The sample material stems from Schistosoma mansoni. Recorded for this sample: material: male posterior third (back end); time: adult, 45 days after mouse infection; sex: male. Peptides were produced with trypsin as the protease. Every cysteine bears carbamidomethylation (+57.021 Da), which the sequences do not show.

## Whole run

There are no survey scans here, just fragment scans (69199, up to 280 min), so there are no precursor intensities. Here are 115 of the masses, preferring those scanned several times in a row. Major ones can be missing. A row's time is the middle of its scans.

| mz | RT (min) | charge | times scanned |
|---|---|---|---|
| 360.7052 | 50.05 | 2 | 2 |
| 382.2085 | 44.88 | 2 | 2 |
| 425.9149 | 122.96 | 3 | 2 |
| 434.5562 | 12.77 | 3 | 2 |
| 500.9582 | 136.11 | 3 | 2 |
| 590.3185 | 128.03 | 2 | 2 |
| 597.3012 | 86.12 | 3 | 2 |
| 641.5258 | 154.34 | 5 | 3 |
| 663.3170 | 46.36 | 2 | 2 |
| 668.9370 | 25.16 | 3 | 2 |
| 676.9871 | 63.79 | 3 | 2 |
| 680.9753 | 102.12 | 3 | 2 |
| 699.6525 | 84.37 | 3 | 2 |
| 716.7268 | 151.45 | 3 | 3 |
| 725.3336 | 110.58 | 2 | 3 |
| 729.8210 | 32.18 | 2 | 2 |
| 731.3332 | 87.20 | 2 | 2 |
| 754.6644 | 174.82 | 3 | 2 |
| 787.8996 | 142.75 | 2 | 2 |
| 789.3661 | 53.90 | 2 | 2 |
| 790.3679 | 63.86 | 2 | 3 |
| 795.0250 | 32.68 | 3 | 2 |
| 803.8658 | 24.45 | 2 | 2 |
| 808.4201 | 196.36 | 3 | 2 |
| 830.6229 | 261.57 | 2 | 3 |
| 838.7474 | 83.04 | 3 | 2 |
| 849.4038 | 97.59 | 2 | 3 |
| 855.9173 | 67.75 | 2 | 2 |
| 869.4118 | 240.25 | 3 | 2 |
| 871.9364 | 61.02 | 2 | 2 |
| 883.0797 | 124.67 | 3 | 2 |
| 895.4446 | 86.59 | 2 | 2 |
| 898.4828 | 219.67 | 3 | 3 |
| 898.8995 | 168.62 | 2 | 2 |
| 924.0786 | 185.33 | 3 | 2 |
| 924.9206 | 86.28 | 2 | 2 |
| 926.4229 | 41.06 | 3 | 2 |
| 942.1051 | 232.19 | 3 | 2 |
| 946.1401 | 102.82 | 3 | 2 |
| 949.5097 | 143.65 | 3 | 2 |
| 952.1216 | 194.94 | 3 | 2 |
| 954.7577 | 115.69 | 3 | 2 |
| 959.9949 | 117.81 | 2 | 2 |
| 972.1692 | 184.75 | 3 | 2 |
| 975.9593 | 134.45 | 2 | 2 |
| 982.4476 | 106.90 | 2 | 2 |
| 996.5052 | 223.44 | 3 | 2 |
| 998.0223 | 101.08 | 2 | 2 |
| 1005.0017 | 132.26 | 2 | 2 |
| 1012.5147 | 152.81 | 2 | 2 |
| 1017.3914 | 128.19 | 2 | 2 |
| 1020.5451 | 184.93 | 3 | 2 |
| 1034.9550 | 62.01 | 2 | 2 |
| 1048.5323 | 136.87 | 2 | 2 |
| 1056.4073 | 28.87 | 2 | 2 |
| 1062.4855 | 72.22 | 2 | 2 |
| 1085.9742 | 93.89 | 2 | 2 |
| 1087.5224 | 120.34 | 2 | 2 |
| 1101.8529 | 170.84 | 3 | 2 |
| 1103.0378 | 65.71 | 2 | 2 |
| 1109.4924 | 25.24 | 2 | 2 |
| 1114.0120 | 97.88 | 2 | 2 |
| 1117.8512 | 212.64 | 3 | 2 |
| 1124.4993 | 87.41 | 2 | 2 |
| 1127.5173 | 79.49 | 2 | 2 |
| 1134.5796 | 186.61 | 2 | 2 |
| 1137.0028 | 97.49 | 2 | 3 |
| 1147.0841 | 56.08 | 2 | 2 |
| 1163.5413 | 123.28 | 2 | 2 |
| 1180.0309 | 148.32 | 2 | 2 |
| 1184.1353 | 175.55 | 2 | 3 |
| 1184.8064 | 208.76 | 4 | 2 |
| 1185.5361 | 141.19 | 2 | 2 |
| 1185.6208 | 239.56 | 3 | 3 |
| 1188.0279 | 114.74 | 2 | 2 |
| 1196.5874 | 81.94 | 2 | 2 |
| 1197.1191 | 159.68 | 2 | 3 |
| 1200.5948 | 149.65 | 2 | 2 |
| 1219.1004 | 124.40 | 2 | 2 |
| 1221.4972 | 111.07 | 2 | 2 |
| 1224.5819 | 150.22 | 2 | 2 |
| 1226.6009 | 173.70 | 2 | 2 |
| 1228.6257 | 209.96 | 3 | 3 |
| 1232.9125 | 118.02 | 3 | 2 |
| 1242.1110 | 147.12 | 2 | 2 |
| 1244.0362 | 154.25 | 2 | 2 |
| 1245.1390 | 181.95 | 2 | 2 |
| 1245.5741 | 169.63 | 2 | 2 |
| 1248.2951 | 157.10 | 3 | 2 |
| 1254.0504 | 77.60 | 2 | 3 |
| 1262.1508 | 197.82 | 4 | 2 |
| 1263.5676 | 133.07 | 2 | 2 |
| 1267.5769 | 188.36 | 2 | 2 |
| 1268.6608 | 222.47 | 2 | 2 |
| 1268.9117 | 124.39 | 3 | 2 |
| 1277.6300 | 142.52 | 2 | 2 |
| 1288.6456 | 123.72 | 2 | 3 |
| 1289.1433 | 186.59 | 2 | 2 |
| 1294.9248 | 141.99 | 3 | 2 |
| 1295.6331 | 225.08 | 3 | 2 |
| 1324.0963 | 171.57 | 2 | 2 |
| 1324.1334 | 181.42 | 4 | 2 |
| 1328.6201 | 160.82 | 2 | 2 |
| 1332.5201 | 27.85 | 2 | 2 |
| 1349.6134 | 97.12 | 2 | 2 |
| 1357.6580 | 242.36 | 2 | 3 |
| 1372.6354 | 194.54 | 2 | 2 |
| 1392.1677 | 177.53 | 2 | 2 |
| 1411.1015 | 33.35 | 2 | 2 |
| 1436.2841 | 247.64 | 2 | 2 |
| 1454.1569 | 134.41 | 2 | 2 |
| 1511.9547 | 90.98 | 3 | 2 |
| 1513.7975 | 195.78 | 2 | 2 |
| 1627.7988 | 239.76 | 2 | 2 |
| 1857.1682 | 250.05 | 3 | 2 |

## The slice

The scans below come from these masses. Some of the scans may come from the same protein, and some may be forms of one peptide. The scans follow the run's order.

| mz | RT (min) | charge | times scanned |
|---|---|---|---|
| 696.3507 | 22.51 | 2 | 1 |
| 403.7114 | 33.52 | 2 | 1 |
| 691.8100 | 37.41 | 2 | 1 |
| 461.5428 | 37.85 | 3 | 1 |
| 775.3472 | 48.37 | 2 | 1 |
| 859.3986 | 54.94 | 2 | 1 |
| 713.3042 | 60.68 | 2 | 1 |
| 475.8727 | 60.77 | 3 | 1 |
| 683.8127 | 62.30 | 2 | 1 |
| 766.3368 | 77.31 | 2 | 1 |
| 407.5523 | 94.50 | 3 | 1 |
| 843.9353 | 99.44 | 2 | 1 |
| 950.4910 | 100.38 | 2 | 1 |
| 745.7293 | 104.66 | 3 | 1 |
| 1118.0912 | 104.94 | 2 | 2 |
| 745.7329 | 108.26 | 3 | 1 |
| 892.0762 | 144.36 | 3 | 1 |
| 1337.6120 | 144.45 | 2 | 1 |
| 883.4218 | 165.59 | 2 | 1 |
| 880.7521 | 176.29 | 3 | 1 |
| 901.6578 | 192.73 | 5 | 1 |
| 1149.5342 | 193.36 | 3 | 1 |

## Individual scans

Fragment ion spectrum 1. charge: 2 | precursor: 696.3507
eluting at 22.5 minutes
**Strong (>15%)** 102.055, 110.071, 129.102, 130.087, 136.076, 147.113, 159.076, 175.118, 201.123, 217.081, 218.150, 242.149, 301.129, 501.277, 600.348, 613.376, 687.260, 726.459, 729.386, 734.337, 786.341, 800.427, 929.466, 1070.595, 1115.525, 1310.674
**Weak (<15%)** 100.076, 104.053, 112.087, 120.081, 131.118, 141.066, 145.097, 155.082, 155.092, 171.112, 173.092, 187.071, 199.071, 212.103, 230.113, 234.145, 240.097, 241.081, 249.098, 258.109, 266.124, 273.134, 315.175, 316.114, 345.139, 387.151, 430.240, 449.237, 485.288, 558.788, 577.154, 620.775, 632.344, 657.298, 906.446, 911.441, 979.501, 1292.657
Peak annotations: 175.118 = y1, 258.109 = b2, 345.139 = b3, 613.376 = y5-CH4SO, 726.459 = y6-CH4SO, 1070.595 = y9-CH4SO, 558.788 = y9-H2O^2, 240.097 = b2-H2O, 241.081 = b2-NH3, 230.113 = a2, 102.055 = imm. E, 104.053 = imm. M, 112.087 = imm. R-NH3
Candidate sequences:
* QESEQLKNM[Oxidation]IR (good, 90%)
Source protein: Guanine nucleotide-binding protein subunit beta (A0A3Q0KC86)

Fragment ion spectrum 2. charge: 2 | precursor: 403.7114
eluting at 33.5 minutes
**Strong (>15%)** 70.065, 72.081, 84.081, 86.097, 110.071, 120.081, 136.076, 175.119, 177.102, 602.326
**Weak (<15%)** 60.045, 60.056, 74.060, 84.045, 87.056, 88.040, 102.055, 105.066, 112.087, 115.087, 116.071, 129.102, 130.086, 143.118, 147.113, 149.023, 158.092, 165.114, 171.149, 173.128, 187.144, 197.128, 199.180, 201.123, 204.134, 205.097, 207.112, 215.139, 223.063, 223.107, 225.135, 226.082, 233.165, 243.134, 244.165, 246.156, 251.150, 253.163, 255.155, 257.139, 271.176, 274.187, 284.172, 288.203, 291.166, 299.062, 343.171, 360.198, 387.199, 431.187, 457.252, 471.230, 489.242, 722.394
Peak annotations: 175.119 = y1, 246.156 = y2, 360.198 = y3, 489.242 = y4, 602.326 = y5, 205.097 = b2, 158.092 = y1-NH3, 343.171 = y3-NH3, 471.230 = y4-H2O, 177.102 = a2, 215.139 = int LE-CO, 243.134 = int LE, 84.045 = imm. E-H2O, 86.097 = imm. L/I, 87.056 = imm. N, 102.055 = imm. E, 112.087 = imm. R-NH3, 120.081 = imm. F
Candidate sequences:
* GFLENAR (firm, 99%)
Source protein: SPRY domain containing protein (A0A3Q0KUE6)

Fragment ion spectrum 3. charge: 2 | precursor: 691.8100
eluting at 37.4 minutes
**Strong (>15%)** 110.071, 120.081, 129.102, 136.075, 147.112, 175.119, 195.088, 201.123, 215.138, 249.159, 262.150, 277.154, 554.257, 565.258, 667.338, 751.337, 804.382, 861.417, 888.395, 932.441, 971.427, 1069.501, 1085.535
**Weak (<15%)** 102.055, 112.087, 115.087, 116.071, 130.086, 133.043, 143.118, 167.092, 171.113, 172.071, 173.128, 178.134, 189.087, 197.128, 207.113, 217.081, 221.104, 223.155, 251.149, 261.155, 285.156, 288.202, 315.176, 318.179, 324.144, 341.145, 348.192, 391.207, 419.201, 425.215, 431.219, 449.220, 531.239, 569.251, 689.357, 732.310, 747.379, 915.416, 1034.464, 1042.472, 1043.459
Peak annotations: 175.119 = y1, 262.150 = y2, 565.258 = y5, 751.337 = y6, 888.395 = y7, 277.154 = b2, 348.192 = b3, 971.427 = y8-CH4SO, 1042.472 = y9-CH4SO, 249.159 = a2, 110.071 = imm. H, 112.087 = imm. R-NH3, 136.075 = imm. Y
Candidate sequences:
* IYAM[Oxidation]HWSTDSR (firm, 99%)
Source protein: Guanine nucleotide-binding protein subunit beta (A0A3Q0KC86)

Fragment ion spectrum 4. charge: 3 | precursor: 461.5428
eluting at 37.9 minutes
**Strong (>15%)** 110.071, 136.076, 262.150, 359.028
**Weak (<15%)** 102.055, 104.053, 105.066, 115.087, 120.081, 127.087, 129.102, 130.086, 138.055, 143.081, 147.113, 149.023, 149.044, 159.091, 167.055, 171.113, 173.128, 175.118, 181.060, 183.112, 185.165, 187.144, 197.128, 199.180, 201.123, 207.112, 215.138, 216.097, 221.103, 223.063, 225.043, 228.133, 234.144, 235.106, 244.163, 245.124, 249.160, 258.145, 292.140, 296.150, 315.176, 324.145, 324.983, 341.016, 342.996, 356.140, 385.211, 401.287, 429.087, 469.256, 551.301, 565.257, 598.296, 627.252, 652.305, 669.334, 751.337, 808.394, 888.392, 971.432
The same neutral mass as scan 3, at another charge and at about the same time. Shared peaks include scan 3's y1, y2, y5, y6 and y7.
Peak annotations: 175.118 = y1, 262.150 = y2, 565.257 = y5, 751.337 = y6, 888.392 = y7, 245.124 = y2-NH3, 971.432 = y8-CH4SO, 249.160 = a2, 356.140 = int AM[Oxidation]H, 104.053 = imm. M, 110.071 = imm. H, 136.076 = imm. Y, 159.091 = imm. W
Candidate sequences:
* IYAM[Oxidation]HWSTDSR (firm, 99%)
Source protein: Guanine nucleotide-binding protein subunit beta (A0A3Q0KC86)

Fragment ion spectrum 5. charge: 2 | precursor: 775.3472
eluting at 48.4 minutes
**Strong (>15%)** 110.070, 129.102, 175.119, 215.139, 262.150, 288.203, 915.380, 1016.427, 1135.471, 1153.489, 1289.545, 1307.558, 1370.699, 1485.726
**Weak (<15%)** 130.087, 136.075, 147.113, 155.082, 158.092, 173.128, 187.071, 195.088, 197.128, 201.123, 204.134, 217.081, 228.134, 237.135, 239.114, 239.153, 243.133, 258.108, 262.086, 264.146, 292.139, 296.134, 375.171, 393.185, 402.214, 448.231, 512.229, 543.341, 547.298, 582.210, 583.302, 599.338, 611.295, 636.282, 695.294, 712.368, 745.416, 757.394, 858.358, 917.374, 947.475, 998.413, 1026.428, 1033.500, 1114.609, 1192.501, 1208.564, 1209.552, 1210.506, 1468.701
Peak annotations: 175.119 = y1, 582.210 = y4, 695.294 = y5, 858.358 = y6, 915.380 = y7, 1016.427 = y8, 1153.489 = y9, 1210.506 = y10, 1307.558 = y11, 243.133 = b2, 158.092 = y1-NH3, 998.413 = y8-H2O, 1135.471 = y9-H2O, 1192.501 = y10-H2O, 1289.545 = y11-H2O, 215.139 = a2, 155.082 = int PG, 173.128 = int LS-CO, 195.088 = int GH, 201.123 = int LS, 239.114 = int HT, 292.139 = int PGH, 296.134 = int GHT, 393.185 = int PGHT, 110.070 = imm. H, 136.075 = imm. Y
Candidate sequences:
* ELPGHTGYLSCCR (firm, 99%)
Source protein: Guanine nucleotide-binding protein subunit beta (A0A3Q0KC86)

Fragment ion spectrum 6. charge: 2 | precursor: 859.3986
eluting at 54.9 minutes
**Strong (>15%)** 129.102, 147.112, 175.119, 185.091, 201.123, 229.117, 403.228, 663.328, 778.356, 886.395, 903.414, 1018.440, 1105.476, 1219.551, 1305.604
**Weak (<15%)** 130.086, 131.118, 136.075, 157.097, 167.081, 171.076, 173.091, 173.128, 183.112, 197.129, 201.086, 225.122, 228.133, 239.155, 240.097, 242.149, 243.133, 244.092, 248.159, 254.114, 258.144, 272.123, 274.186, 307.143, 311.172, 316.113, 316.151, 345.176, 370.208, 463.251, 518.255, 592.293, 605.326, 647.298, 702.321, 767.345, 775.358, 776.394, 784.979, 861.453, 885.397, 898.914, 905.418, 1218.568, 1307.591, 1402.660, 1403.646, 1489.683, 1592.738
Peak annotations: 175.119 = y1, 274.186 = y2, 403.228 = y3, 518.255 = y4, 647.298 = y5, 775.358 = y6, 903.414 = y7, 1018.440 = y8, 1105.476 = y9, 1218.568 = y10, 1305.604 = y11, 1402.660 = y12, 1489.683 = y13, 229.117 = b2, 316.151 = b3, 885.397 = y7-H2O, 886.395 = y7-NH3, 201.123 = a2, 157.097 = int SP-CO, 167.081 = int SP-H2O, 185.091 = int SP, 244.092 = int DQ, 254.114 = int SPS-H2O, 272.123 = int SPS
Candidate sequences:
* VESPSISDQQEDEVR (firm, 99%)
Source protein: SPRY domain containing protein (A0A3Q0KUE6)

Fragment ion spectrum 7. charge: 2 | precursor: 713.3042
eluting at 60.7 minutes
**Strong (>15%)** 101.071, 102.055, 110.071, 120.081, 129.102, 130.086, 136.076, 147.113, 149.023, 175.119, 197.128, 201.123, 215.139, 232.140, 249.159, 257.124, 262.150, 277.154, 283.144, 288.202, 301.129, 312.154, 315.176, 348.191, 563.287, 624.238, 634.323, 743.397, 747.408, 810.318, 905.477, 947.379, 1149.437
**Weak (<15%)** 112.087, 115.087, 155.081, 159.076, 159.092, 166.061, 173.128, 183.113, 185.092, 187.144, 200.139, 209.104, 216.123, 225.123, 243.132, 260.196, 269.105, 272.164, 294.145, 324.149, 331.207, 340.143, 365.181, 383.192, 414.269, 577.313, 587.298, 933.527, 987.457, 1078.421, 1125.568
Peak annotations: 175.119 = y1, 262.150 = y2, 624.238 = y5, 810.318 = y6, 947.379 = y7, 1078.421 = y8, 277.154 = b2, 348.191 = b3, 249.159 = a2, 340.143 = int AMH, 110.071 = imm. H, 112.087 = imm. R-NH3, 136.076 = imm. Y, 159.092 = imm. W
Candidate sequences:
* IYAMHWCSDSR (firm, 99%)
Source protein: a variant or close relative of Guanine nucleotide-binding protein subunit beta (A0A3Q0KC86)

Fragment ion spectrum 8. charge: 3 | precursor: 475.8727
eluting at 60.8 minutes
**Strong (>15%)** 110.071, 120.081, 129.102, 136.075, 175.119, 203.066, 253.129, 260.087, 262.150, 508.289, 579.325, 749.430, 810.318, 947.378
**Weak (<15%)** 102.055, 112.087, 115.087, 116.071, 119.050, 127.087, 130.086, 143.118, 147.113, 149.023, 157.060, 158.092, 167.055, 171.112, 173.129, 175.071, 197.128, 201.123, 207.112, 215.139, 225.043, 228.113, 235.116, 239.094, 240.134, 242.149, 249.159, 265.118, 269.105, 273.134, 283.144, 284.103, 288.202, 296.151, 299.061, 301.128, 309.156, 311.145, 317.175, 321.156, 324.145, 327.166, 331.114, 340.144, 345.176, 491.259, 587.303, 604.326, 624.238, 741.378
The same neutral mass as scan 7, in a different charge state and at about the same time. Shared peaks include that scan's y1, y2, y5, y6 and y7.
Peak annotations: 175.119 = y1, 262.150 = y2, 624.238 = y5, 810.318 = y6, 947.378 = y7, 158.092 = y1-NH3, 249.159 = a2, 340.144 = int AMH, 110.071 = imm. H, 112.087 = imm. R-NH3, 136.075 = imm. Y
Candidate sequences:
* IYAMHWCSDSR (firm, 99%)
Source protein: a variant or close relative of Guanine nucleotide-binding protein subunit beta (A0A3Q0KC86)

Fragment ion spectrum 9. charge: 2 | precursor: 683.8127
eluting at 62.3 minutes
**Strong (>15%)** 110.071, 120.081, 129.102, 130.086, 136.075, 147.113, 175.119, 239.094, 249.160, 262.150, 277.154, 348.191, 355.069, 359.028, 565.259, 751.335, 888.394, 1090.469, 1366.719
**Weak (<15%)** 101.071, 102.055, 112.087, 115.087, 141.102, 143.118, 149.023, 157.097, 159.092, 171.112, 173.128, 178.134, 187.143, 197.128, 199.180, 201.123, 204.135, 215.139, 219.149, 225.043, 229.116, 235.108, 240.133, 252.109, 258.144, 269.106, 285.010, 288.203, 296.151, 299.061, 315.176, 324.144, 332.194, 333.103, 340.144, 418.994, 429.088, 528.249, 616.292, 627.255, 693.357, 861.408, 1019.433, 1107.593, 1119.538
Against scan 3, this peptide measures about 15.99 Da lighter. Shared peaks include that scan's b2, b3, y1, y2, y5, y6 and y7.
Peak annotations: 175.119 = y1, 262.150 = y2, 565.259 = y5, 751.335 = y6, 888.394 = y7, 1019.433 = y8, 1090.469 = y9, 277.154 = b2, 348.191 = b3, 616.292 = b5, 249.160 = a2, 235.108 = int YA, 269.106 = int MH, 296.151 = int HW-CO, 324.144 = int HW, 340.144 = int AMH, 110.071 = imm. H, 112.087 = imm. R-NH3, 136.075 = imm. Y, 159.092 = imm. W
Candidate sequences:
* IYAMHWSTDSR (firm, 99%)
Source protein: Guanine nucleotide-binding protein subunit beta (A0A3Q0KC86)

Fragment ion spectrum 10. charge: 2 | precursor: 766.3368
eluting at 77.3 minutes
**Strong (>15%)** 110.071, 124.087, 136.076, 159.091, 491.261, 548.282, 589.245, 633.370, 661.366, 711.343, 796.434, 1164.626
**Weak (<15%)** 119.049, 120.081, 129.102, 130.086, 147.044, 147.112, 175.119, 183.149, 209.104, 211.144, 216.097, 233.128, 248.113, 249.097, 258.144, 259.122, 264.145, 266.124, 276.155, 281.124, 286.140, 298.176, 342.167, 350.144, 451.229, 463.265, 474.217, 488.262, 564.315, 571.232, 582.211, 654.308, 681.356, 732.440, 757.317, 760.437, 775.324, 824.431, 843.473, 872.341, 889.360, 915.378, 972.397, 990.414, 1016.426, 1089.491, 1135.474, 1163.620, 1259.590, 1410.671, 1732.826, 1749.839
Peak annotations: 175.119 = y1, 582.211 = y4, 915.378 = y7, 1016.426 = y8, 1135.474 = y9-H2O, 110.071 = imm. H, 136.076 = imm. Y
Candidate sequences:
* E[Dehydrated]LPGHTGYLSCCR (speculative, 30%)
* something unlisted (fair, 70%)
Source protein: Guanine nucleotide-binding protein subunit beta (A0A3Q0KC86), if the peptide is right

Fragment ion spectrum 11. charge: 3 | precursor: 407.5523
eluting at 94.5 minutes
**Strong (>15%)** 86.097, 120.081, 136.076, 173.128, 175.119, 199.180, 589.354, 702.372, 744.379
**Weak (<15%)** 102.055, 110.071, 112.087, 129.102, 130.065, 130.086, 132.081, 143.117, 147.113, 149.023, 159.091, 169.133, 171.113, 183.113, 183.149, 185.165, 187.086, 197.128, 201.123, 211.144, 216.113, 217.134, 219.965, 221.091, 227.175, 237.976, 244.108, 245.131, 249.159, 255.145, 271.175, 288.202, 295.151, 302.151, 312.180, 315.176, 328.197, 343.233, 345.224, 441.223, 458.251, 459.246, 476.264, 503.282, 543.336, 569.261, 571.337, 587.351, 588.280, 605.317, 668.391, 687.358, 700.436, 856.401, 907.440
Peak annotations: 175.119 = y1, 312.180 = y2, 459.246 = y3, 687.358 = y5, 744.379 = y6, 907.440 = y7, 201.123 = b2, 295.151 = y2-NH3, 183.113 = b2-H2O, 173.128 = a2, 221.091 = int YG, 86.097 = imm. L/I, 102.055 = imm. E, 110.071 = imm. H, 112.087 = imm. R-NH3, 120.081 = imm. F, 136.076 = imm. Y
Candidate sequences:
* LSLYGVEFHR (firm, 99%)
Source protein: SPRY domain containing protein (A0A3Q0KUE6)

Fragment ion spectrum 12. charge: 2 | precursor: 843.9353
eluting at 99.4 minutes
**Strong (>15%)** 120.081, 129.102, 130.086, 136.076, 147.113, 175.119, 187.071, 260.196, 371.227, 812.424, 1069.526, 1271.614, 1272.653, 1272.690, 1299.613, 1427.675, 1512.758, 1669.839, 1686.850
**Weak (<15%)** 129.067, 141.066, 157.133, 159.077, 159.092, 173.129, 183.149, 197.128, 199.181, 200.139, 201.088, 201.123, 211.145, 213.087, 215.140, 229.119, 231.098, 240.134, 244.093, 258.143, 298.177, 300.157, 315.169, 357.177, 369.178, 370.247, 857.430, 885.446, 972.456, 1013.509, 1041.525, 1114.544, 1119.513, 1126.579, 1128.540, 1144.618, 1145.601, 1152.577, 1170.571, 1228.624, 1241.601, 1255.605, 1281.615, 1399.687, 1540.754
Peak annotations: 147.113 = y1, 260.196 = y2, 1272.690 = y10, 187.071 = b2, 300.157 = b3, 812.424 = b7, 1069.526 = b9, 1170.571 = b10, 1299.613 = b11, 1427.675 = b12, 1540.754 = b13, 129.102 = y1-H2O, 130.086 = y1-NH3, 370.247 = y3-H2O, 371.227 = y3-NH3, 857.430 = y7-H2O, 1281.615 = b11-H2O, 159.077 = a2, 1041.525 = a9, 1271.614 = a11, 1399.687 = a12, 1512.758 = a13, 201.123 = int LD-CO, 213.087 = int ET-H2O, 229.119 = int LD, 231.098 = int ET, 244.093 = int DQ, 357.177 = int LDQ
Candidate sequences:
* GELDQLRQETEQLK (firm, 99%)
Source protein: a variant or close relative of Guanine nucleotide-binding protein subunit beta (A0A3Q0KC86)

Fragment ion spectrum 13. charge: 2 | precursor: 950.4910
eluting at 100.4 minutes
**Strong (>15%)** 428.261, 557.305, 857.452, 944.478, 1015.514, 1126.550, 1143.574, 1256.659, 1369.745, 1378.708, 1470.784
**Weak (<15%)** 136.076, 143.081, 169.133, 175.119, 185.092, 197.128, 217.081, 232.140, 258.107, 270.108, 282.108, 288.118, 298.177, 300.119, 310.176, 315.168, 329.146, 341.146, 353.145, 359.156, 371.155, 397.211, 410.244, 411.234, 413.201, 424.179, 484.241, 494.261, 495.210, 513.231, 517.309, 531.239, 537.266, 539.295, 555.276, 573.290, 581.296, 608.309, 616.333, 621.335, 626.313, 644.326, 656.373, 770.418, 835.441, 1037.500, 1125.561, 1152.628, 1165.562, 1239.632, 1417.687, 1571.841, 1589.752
Peak annotations: 175.119 = y1, 232.140 = y2, 428.261 = y4, 557.305 = y5, 656.373 = y6, 770.418 = y7, 857.452 = y8, 944.478 = y9, 1015.514 = y10, 1143.574 = y11, 1256.659 = y12, 1369.745 = y13, 1470.784 = y14, 1571.841 = y15, 143.081 = b2, 329.146 = b4, 531.239 = b6, 644.326 = b7, 411.234 = y4-NH3, 539.295 = y5-H2O, 1125.561 = y11-H2O, 1126.550 = y11-NH3, 1239.632 = y12-NH3, 513.231 = b6-H2O, 626.313 = b7-H2O, 616.333 = a7, 169.133 = int PV-CO, 197.128 = int PV, 217.081 = int DT, 258.107 = int AAD, 270.108 = int ADT-H2O, 288.118 = int ADT, 359.156 = int AADT
Candidate sequences:
* AAADTTLLQASSNVEPVGR (firm, 99%)
Source protein: Guanine nucleotide-binding protein subunit beta (A0A3Q0KC86)

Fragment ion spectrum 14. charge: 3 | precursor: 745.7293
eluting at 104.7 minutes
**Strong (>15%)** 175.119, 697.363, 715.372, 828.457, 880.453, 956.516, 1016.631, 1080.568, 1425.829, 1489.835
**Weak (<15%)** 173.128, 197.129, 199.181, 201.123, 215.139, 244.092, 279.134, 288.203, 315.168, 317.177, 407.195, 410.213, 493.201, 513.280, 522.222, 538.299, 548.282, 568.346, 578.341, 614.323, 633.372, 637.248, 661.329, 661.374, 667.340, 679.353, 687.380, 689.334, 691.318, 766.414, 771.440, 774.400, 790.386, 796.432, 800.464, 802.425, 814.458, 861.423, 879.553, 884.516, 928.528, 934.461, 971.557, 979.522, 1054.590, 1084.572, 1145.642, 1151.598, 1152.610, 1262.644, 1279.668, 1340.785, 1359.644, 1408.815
Peak annotations: 175.119 = y1, 538.299 = y4, 667.340 = y5, 766.414 = y6, 880.453 = y7, 979.522 = y8, 1080.568 = y9, 1151.598 = y10, 1279.668 = y11, 513.280 = b5, 614.323 = b6, 715.372 = b7, 828.457 = b8, 956.516 = b9, 1084.572 = b10, 1262.644 = y11-NH3, 802.425 = y14-H2O^2, 697.363 = b7-H2O, 687.380 = a7, 800.464 = a8, 315.168 = int TVN, 1152.610 = y10 iso1
Candidate sequences:
* RVAADTTLQQATVNVEYISR (firm, 99%)
Source protein: a variant or close relative of Guanine nucleotide-binding protein subunit beta (A0A3Q0KC86)

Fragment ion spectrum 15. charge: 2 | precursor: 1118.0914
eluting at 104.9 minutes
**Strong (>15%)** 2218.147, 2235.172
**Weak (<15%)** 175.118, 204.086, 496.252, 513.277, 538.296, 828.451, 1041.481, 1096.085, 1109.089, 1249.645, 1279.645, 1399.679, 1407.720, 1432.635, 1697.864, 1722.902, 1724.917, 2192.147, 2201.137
The same neutral mass as scan 14, at another charge and at about the same time. Recurring here: that scan's b5, b8, y1, y4 and y11.
Peak annotations: 175.118 = y1, 538.296 = y4, 1279.645 = y11, 1407.720 = y12, 1722.902 = y15, 513.277 = b5, 828.451 = b8, 1697.864 = b16, 496.252 = b5-NH3, 1109.089 = parent-H2O^2, 2235.172 = parent
Candidate sequences:
* RVAADTTLQQATVNVEYISR (good, 90%)
Source protein: a variant or close relative of Guanine nucleotide-binding protein subunit beta (A0A3Q0KC86)

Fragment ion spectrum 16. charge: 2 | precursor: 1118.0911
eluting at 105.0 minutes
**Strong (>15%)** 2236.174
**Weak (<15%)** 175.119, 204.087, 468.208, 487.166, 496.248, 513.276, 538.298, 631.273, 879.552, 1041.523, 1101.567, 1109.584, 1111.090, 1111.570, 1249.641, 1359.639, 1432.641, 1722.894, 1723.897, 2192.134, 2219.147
The same precursor as scan 15 and at about the same time. The peaks in common include that scan's b5, y1, y4 and y15.
Peak annotations: 175.119 = y1, 538.298 = y4, 1722.894 = y15, 513.276 = b5, 496.248 = b5-NH3, 1109.584 = parent-NH3^2
Candidate sequences:
* RVAADTTLQQATVNVEYISR (tentative, 60%)
* something unlisted (tentative, 40%)
Source protein: a variant or close relative of Guanine nucleotide-binding protein subunit beta (A0A3Q0KC86), if the peptide is right

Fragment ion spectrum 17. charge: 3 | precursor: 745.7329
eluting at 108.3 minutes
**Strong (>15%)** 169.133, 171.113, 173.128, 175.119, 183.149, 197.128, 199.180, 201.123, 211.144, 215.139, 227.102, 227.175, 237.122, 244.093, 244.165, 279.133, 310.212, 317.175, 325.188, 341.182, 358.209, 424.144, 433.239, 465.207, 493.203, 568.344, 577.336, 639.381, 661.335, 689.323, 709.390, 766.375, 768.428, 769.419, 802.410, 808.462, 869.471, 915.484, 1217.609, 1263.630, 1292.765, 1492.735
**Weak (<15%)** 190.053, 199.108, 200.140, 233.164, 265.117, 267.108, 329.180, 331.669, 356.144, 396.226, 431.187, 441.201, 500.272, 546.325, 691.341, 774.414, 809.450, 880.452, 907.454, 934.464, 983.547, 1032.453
Peak annotations: 175.119 = y1, 880.452 = y7, 358.209 = y3-NH3, 802.410 = y14-H2O^2
Candidate sequences:
* RVAADTTLQQATVNVEYISR (tentative, 60%)
* something unlisted (tentative, 40%)
Source protein: a variant or close relative of Guanine nucleotide-binding protein subunit beta (A0A3Q0KC86), if the peptide is right

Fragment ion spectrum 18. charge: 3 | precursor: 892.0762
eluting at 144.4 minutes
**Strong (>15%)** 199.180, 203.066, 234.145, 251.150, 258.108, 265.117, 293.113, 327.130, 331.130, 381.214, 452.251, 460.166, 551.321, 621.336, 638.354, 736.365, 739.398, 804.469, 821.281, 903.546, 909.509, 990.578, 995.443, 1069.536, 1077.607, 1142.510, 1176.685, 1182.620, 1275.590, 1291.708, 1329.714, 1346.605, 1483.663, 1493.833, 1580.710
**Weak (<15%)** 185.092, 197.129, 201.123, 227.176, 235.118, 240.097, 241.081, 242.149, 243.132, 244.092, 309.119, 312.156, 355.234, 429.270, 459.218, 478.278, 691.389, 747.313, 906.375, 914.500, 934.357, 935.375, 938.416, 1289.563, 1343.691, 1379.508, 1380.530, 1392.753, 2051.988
Peak annotations: 234.145 = y2, 381.214 = y3, 452.251 = y4, 551.321 = y5, 638.354 = y6, 739.398 = y7, 909.509 = y9, 1069.536 = y10, 1182.620 = y11, 203.066 = b2, 331.130 = b3, 460.166 = b4, 1379.508 = b12, 2051.988 = y19-CH4SO
Candidate sequences:
* SDQEVGM[Oxidation]YSHDNIICGITSVAFSK (firm, 99%)
Source protein: a variant or close relative of Guanine nucleotide-binding protein subunit beta (A0A3Q0KC86)

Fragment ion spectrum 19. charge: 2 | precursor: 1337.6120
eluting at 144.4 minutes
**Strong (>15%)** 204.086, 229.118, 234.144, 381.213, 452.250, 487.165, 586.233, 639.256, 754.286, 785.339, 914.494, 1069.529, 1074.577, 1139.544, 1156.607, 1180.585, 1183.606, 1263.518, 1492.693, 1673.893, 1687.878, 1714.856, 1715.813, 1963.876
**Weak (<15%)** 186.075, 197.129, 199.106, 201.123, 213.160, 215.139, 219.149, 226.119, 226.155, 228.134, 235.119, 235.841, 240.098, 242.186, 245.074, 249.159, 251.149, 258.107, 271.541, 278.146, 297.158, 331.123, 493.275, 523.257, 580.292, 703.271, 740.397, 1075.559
Same neutral mass as scan 18, at another charge and at about the same time. The peaks in common include scan 18's b3, y2, y3, y4 and y10.
Peak annotations: 234.144 = y2, 381.213 = y3, 452.250 = y4, 1069.529 = y10, 331.123 = b3
Candidate sequences:
* SDQEVGM[Oxidation]YSHDNIICGITSVAFSK (tentative, 60%)
* something unlisted (tentative, 40%)
Source protein: a variant or close relative of Guanine nucleotide-binding protein subunit beta (A0A3Q0KC86), if the peptide is right

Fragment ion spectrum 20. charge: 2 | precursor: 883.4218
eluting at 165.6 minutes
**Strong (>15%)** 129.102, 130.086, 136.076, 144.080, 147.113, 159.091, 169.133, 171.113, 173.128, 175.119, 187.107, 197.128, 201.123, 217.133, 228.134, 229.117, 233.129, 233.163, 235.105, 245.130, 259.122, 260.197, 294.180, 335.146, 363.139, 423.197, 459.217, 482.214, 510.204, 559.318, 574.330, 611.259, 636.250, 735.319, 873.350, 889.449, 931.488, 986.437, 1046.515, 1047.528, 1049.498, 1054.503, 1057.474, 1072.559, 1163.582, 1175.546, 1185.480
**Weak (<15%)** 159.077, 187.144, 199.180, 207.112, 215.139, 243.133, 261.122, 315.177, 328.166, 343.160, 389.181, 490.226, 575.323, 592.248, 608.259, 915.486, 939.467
Peak annotations: 175.119 = y1, 559.318 = y5, 931.488 = y9, 1046.515 = y10, 1175.546 = y11, 171.113 = b2, 159.091 = imm. W
Candidate sequences:
* IGWSFEN[Deamidated]GSLDLGVDR (good, 85%)
* something unlisted (speculative, 15%)
Source protein: SPRY domain containing protein (A0A3Q0KUE6)

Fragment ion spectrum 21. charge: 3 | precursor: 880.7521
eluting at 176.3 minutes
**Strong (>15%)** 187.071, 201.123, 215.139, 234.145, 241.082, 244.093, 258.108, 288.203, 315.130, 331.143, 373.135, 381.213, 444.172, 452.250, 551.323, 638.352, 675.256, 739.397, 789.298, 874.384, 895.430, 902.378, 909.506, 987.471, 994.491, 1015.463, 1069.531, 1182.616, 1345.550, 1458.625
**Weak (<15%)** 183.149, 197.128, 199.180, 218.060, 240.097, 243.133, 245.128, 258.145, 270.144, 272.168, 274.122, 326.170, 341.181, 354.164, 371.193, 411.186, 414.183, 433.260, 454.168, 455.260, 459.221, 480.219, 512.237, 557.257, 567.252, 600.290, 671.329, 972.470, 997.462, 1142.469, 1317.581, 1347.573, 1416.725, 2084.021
Peak annotations: 234.145 = y2, 381.213 = y3, 452.250 = y4, 551.323 = y5, 638.352 = y6, 739.397 = y7, 909.506 = y9, 455.260 = y9^2, 1069.531 = y10, 1182.616 = y11, 2084.021 = y19, 187.071 = b2, 315.130 = b3, 444.172 = b4, 557.257 = b5, 1345.550 = b12, 1458.625 = b13, 874.384 = b8-H2O, 197.128 = int IT-H2O, 215.139 = int IT, 218.060 = int CG, 240.097 = int QE-H2O, 243.133 = int EI, 244.093 = int DQ, 258.108 = int QE, 258.145 = int SVA, 274.122 = int IC, 331.143 = int ICG, 371.193 = int QEI, 373.135 = int DQE, 454.168 = int SHDN, 480.219 = int HDNI
Candidate sequences:
* ADQEIGMFSHDNIICGITSVAFSK (firm, 99%)
Source protein: Guanine nucleotide-binding protein subunit beta (A0A3Q0KC86)

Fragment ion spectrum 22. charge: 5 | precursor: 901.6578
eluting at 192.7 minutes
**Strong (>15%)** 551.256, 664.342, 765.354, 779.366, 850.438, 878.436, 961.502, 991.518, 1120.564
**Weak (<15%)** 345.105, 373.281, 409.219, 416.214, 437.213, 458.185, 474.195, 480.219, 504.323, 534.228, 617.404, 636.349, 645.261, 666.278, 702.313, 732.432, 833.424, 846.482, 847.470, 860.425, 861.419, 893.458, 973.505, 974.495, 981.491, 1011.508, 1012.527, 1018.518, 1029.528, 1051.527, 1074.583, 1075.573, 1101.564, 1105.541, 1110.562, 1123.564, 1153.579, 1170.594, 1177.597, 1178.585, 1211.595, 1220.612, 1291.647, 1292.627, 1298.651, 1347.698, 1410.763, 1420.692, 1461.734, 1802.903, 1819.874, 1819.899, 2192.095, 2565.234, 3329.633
Peak annotations: 664.342 = y6, 1420.692 = b12, 833.424 = y15-H2O^2, 850.438 = b15-H2O^2
Candidate sequences:
* M[Oxidation]SDKDFPLQKTLPISGLPNDHQNVQYLEDGTIEVTDTLSK with an M+1 precursor (speculative, 10%)
* MSDKDFP[Oxidation]LQKTLPISGLPNDHQNVQYLEDGTIEVTDTLSK with an M+1 precursor (speculative, 5%)
* MSDKDFPLQKTLP[Oxidation]ISGLPNDHQNVQYLEDGTIEVTDTLSK with an M+1 precursor (speculative, 5%)
* MSDKDFPLQKTLPISGLP[Oxidation]NDHQNVQYLEDGTIEVTDTLSK with an M+1 precursor (speculative, 5%)
* something unlisted (fair, 75%)
Positional isomers that this scan does not fully resolve.
Source protein: SPRY domain containing protein (A0A3Q0KUE6), if the peptide is right

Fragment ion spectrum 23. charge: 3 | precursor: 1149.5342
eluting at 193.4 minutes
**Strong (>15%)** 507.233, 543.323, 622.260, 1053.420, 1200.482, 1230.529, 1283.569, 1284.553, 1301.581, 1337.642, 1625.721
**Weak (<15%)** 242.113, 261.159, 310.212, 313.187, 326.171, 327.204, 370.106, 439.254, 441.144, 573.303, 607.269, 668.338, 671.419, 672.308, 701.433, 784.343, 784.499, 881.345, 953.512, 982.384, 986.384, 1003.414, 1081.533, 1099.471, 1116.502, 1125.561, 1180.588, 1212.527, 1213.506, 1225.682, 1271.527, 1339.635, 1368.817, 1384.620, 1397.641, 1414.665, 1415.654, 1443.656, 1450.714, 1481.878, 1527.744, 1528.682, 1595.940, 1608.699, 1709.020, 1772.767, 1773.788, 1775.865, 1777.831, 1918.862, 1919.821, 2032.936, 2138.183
Peak annotations: 507.233 = y4, 622.260 = y5, 881.345 = y8, 982.384 = y9, 1053.420 = y10, 1200.482 = y11, 1271.527 = y12, 1384.620 = y13, 1528.682 = y15, 1625.721 = y16, 1772.767 = y17, 1919.821 = y18, 2032.936 = y19, 672.308 = b6, 1003.414 = b9, 1116.502 = b10, 1230.529 = b11, 1301.581 = b12, 1414.665 = b13, 1527.744 = b14, 1608.699 = y16-NH3, 986.384 = b9-NH3, 1099.471 = b10-NH3, 1212.527 = b11-H2O, 1213.506 = b11-NH3, 607.269 = b11-NH3^2, 1283.569 = b12-H2O, 1284.553 = b12-NH3, 1397.641 = b13-NH3, 242.113 = int PSG, 261.159 = int IF, 573.303 = int PSGLAF
Candidate sequences:
* QTFTGHESDINAIIFFPSGLAFATGSDDATCR (firm, 99%)
Source protein: Guanine nucleotide-binding protein subunit beta (A0A3Q0KC86)

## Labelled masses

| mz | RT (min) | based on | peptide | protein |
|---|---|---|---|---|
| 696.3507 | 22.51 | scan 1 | QESEQLKNM[Oxidation]IR | Guanine nucleotide-binding protein subunit beta (A0A3Q0KC86) |
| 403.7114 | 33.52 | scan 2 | GFLENAR | SPRY domain containing protein (A0A3Q0KUE6) |
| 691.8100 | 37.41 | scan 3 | IYAM[Oxidation]HWSTDSR | Guanine nucleotide-binding protein subunit beta (A0A3Q0KC86) |
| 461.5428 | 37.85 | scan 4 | IYAM[Oxidation]HWSTDSR | Guanine nucleotide-binding protein subunit beta (A0A3Q0KC86) |
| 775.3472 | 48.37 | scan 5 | ELPGHTGYLSCCR | Guanine nucleotide-binding protein subunit beta (A0A3Q0KC86) |
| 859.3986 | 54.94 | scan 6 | VESPSISDQQEDEVR | SPRY domain containing protein (A0A3Q0KUE6) |
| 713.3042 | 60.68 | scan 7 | IYAMHWCSDSR | a variant or close relative of Guanine nucleotide-binding protein subunit beta (A0A3Q0KC86) |
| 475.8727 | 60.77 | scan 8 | IYAMHWCSDSR | a variant or close relative of Guanine nucleotide-binding protein subunit beta (A0A3Q0KC86) |
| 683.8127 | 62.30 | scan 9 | IYAMHWSTDSR | Guanine nucleotide-binding protein subunit beta (A0A3Q0KC86) |
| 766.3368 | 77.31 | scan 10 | E[Dehydrated]LPGHTGYLSCCR (only a guess) | Guanine nucleotide-binding protein subunit beta (A0A3Q0KC86), if the peptide is right |
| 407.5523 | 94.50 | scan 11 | LSLYGVEFHR | SPRY domain containing protein (A0A3Q0KUE6) |
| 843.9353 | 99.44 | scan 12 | GELDQLRQETEQLK | a variant or close relative of Guanine nucleotide-binding protein subunit beta (A0A3Q0KC86) |
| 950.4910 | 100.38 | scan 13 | AAADTTLLQASSNVEPVGR | Guanine nucleotide-binding protein subunit beta (A0A3Q0KC86) |
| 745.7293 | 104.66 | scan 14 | RVAADTTLQQATVNVEYISR | a variant or close relative of Guanine nucleotide-binding protein subunit beta (A0A3Q0KC86) |
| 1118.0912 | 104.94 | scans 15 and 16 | RVAADTTLQQATVNVEYISR | a variant or close relative of Guanine nucleotide-binding protein subunit beta (A0A3Q0KC86) |
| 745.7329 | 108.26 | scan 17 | RVAADTTLQQATVNVEYISR (uncertain) | a variant or close relative of Guanine nucleotide-binding protein subunit beta (A0A3Q0KC86), if the peptide is right |
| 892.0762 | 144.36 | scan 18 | SDQEVGM[Oxidation]YSHDNIICGITSVAFSK | a variant or close relative of Guanine nucleotide-binding protein subunit beta (A0A3Q0KC86) |
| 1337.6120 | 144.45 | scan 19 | SDQEVGM[Oxidation]YSHDNIICGITSVAFSK (uncertain) | a variant or close relative of Guanine nucleotide-binding protein subunit beta (A0A3Q0KC86), if the peptide is right |
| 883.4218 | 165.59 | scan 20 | IGWSFEN[Deamidated]GSLDLGVDR | SPRY domain containing protein (A0A3Q0KUE6) |
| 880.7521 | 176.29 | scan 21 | ADQEIGMFSHDNIICGITSVAFSK | Guanine nucleotide-binding protein subunit beta (A0A3Q0KC86) |
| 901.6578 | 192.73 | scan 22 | M[Oxidation]SDKDFPLQKTLPISGLPNDHQNVQYLEDGTIEVTDTLSK with an M+1 precursor (only a guess) | SPRY domain containing protein (A0A3Q0KUE6), if the peptide is right |
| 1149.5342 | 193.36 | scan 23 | QTFTGHESDINAIIFFPSGLAFATGSDDATCR | Guanine nucleotide-binding protein subunit beta (A0A3Q0KC86) |

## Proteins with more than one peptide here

- Scans 1, 3, 4, 5, 7, 8, 9, 12, 13, 14, 15, 18, 21 and 23: 10 peptides of Guanine nucleotide-binding protein subunit beta (A0A3Q0KC86) or of its close relatives. Scans 10, 16, 17 and 19 may belong here too.
- Scans 2, 6, 11 and 20: 4 peptides of SPRY domain containing protein (A0A3Q0KUE6). These scans cover residues 277-283, 285-294, 814-829 and 1028-1042 of its 1161 residues. Scan 22 may belong here too.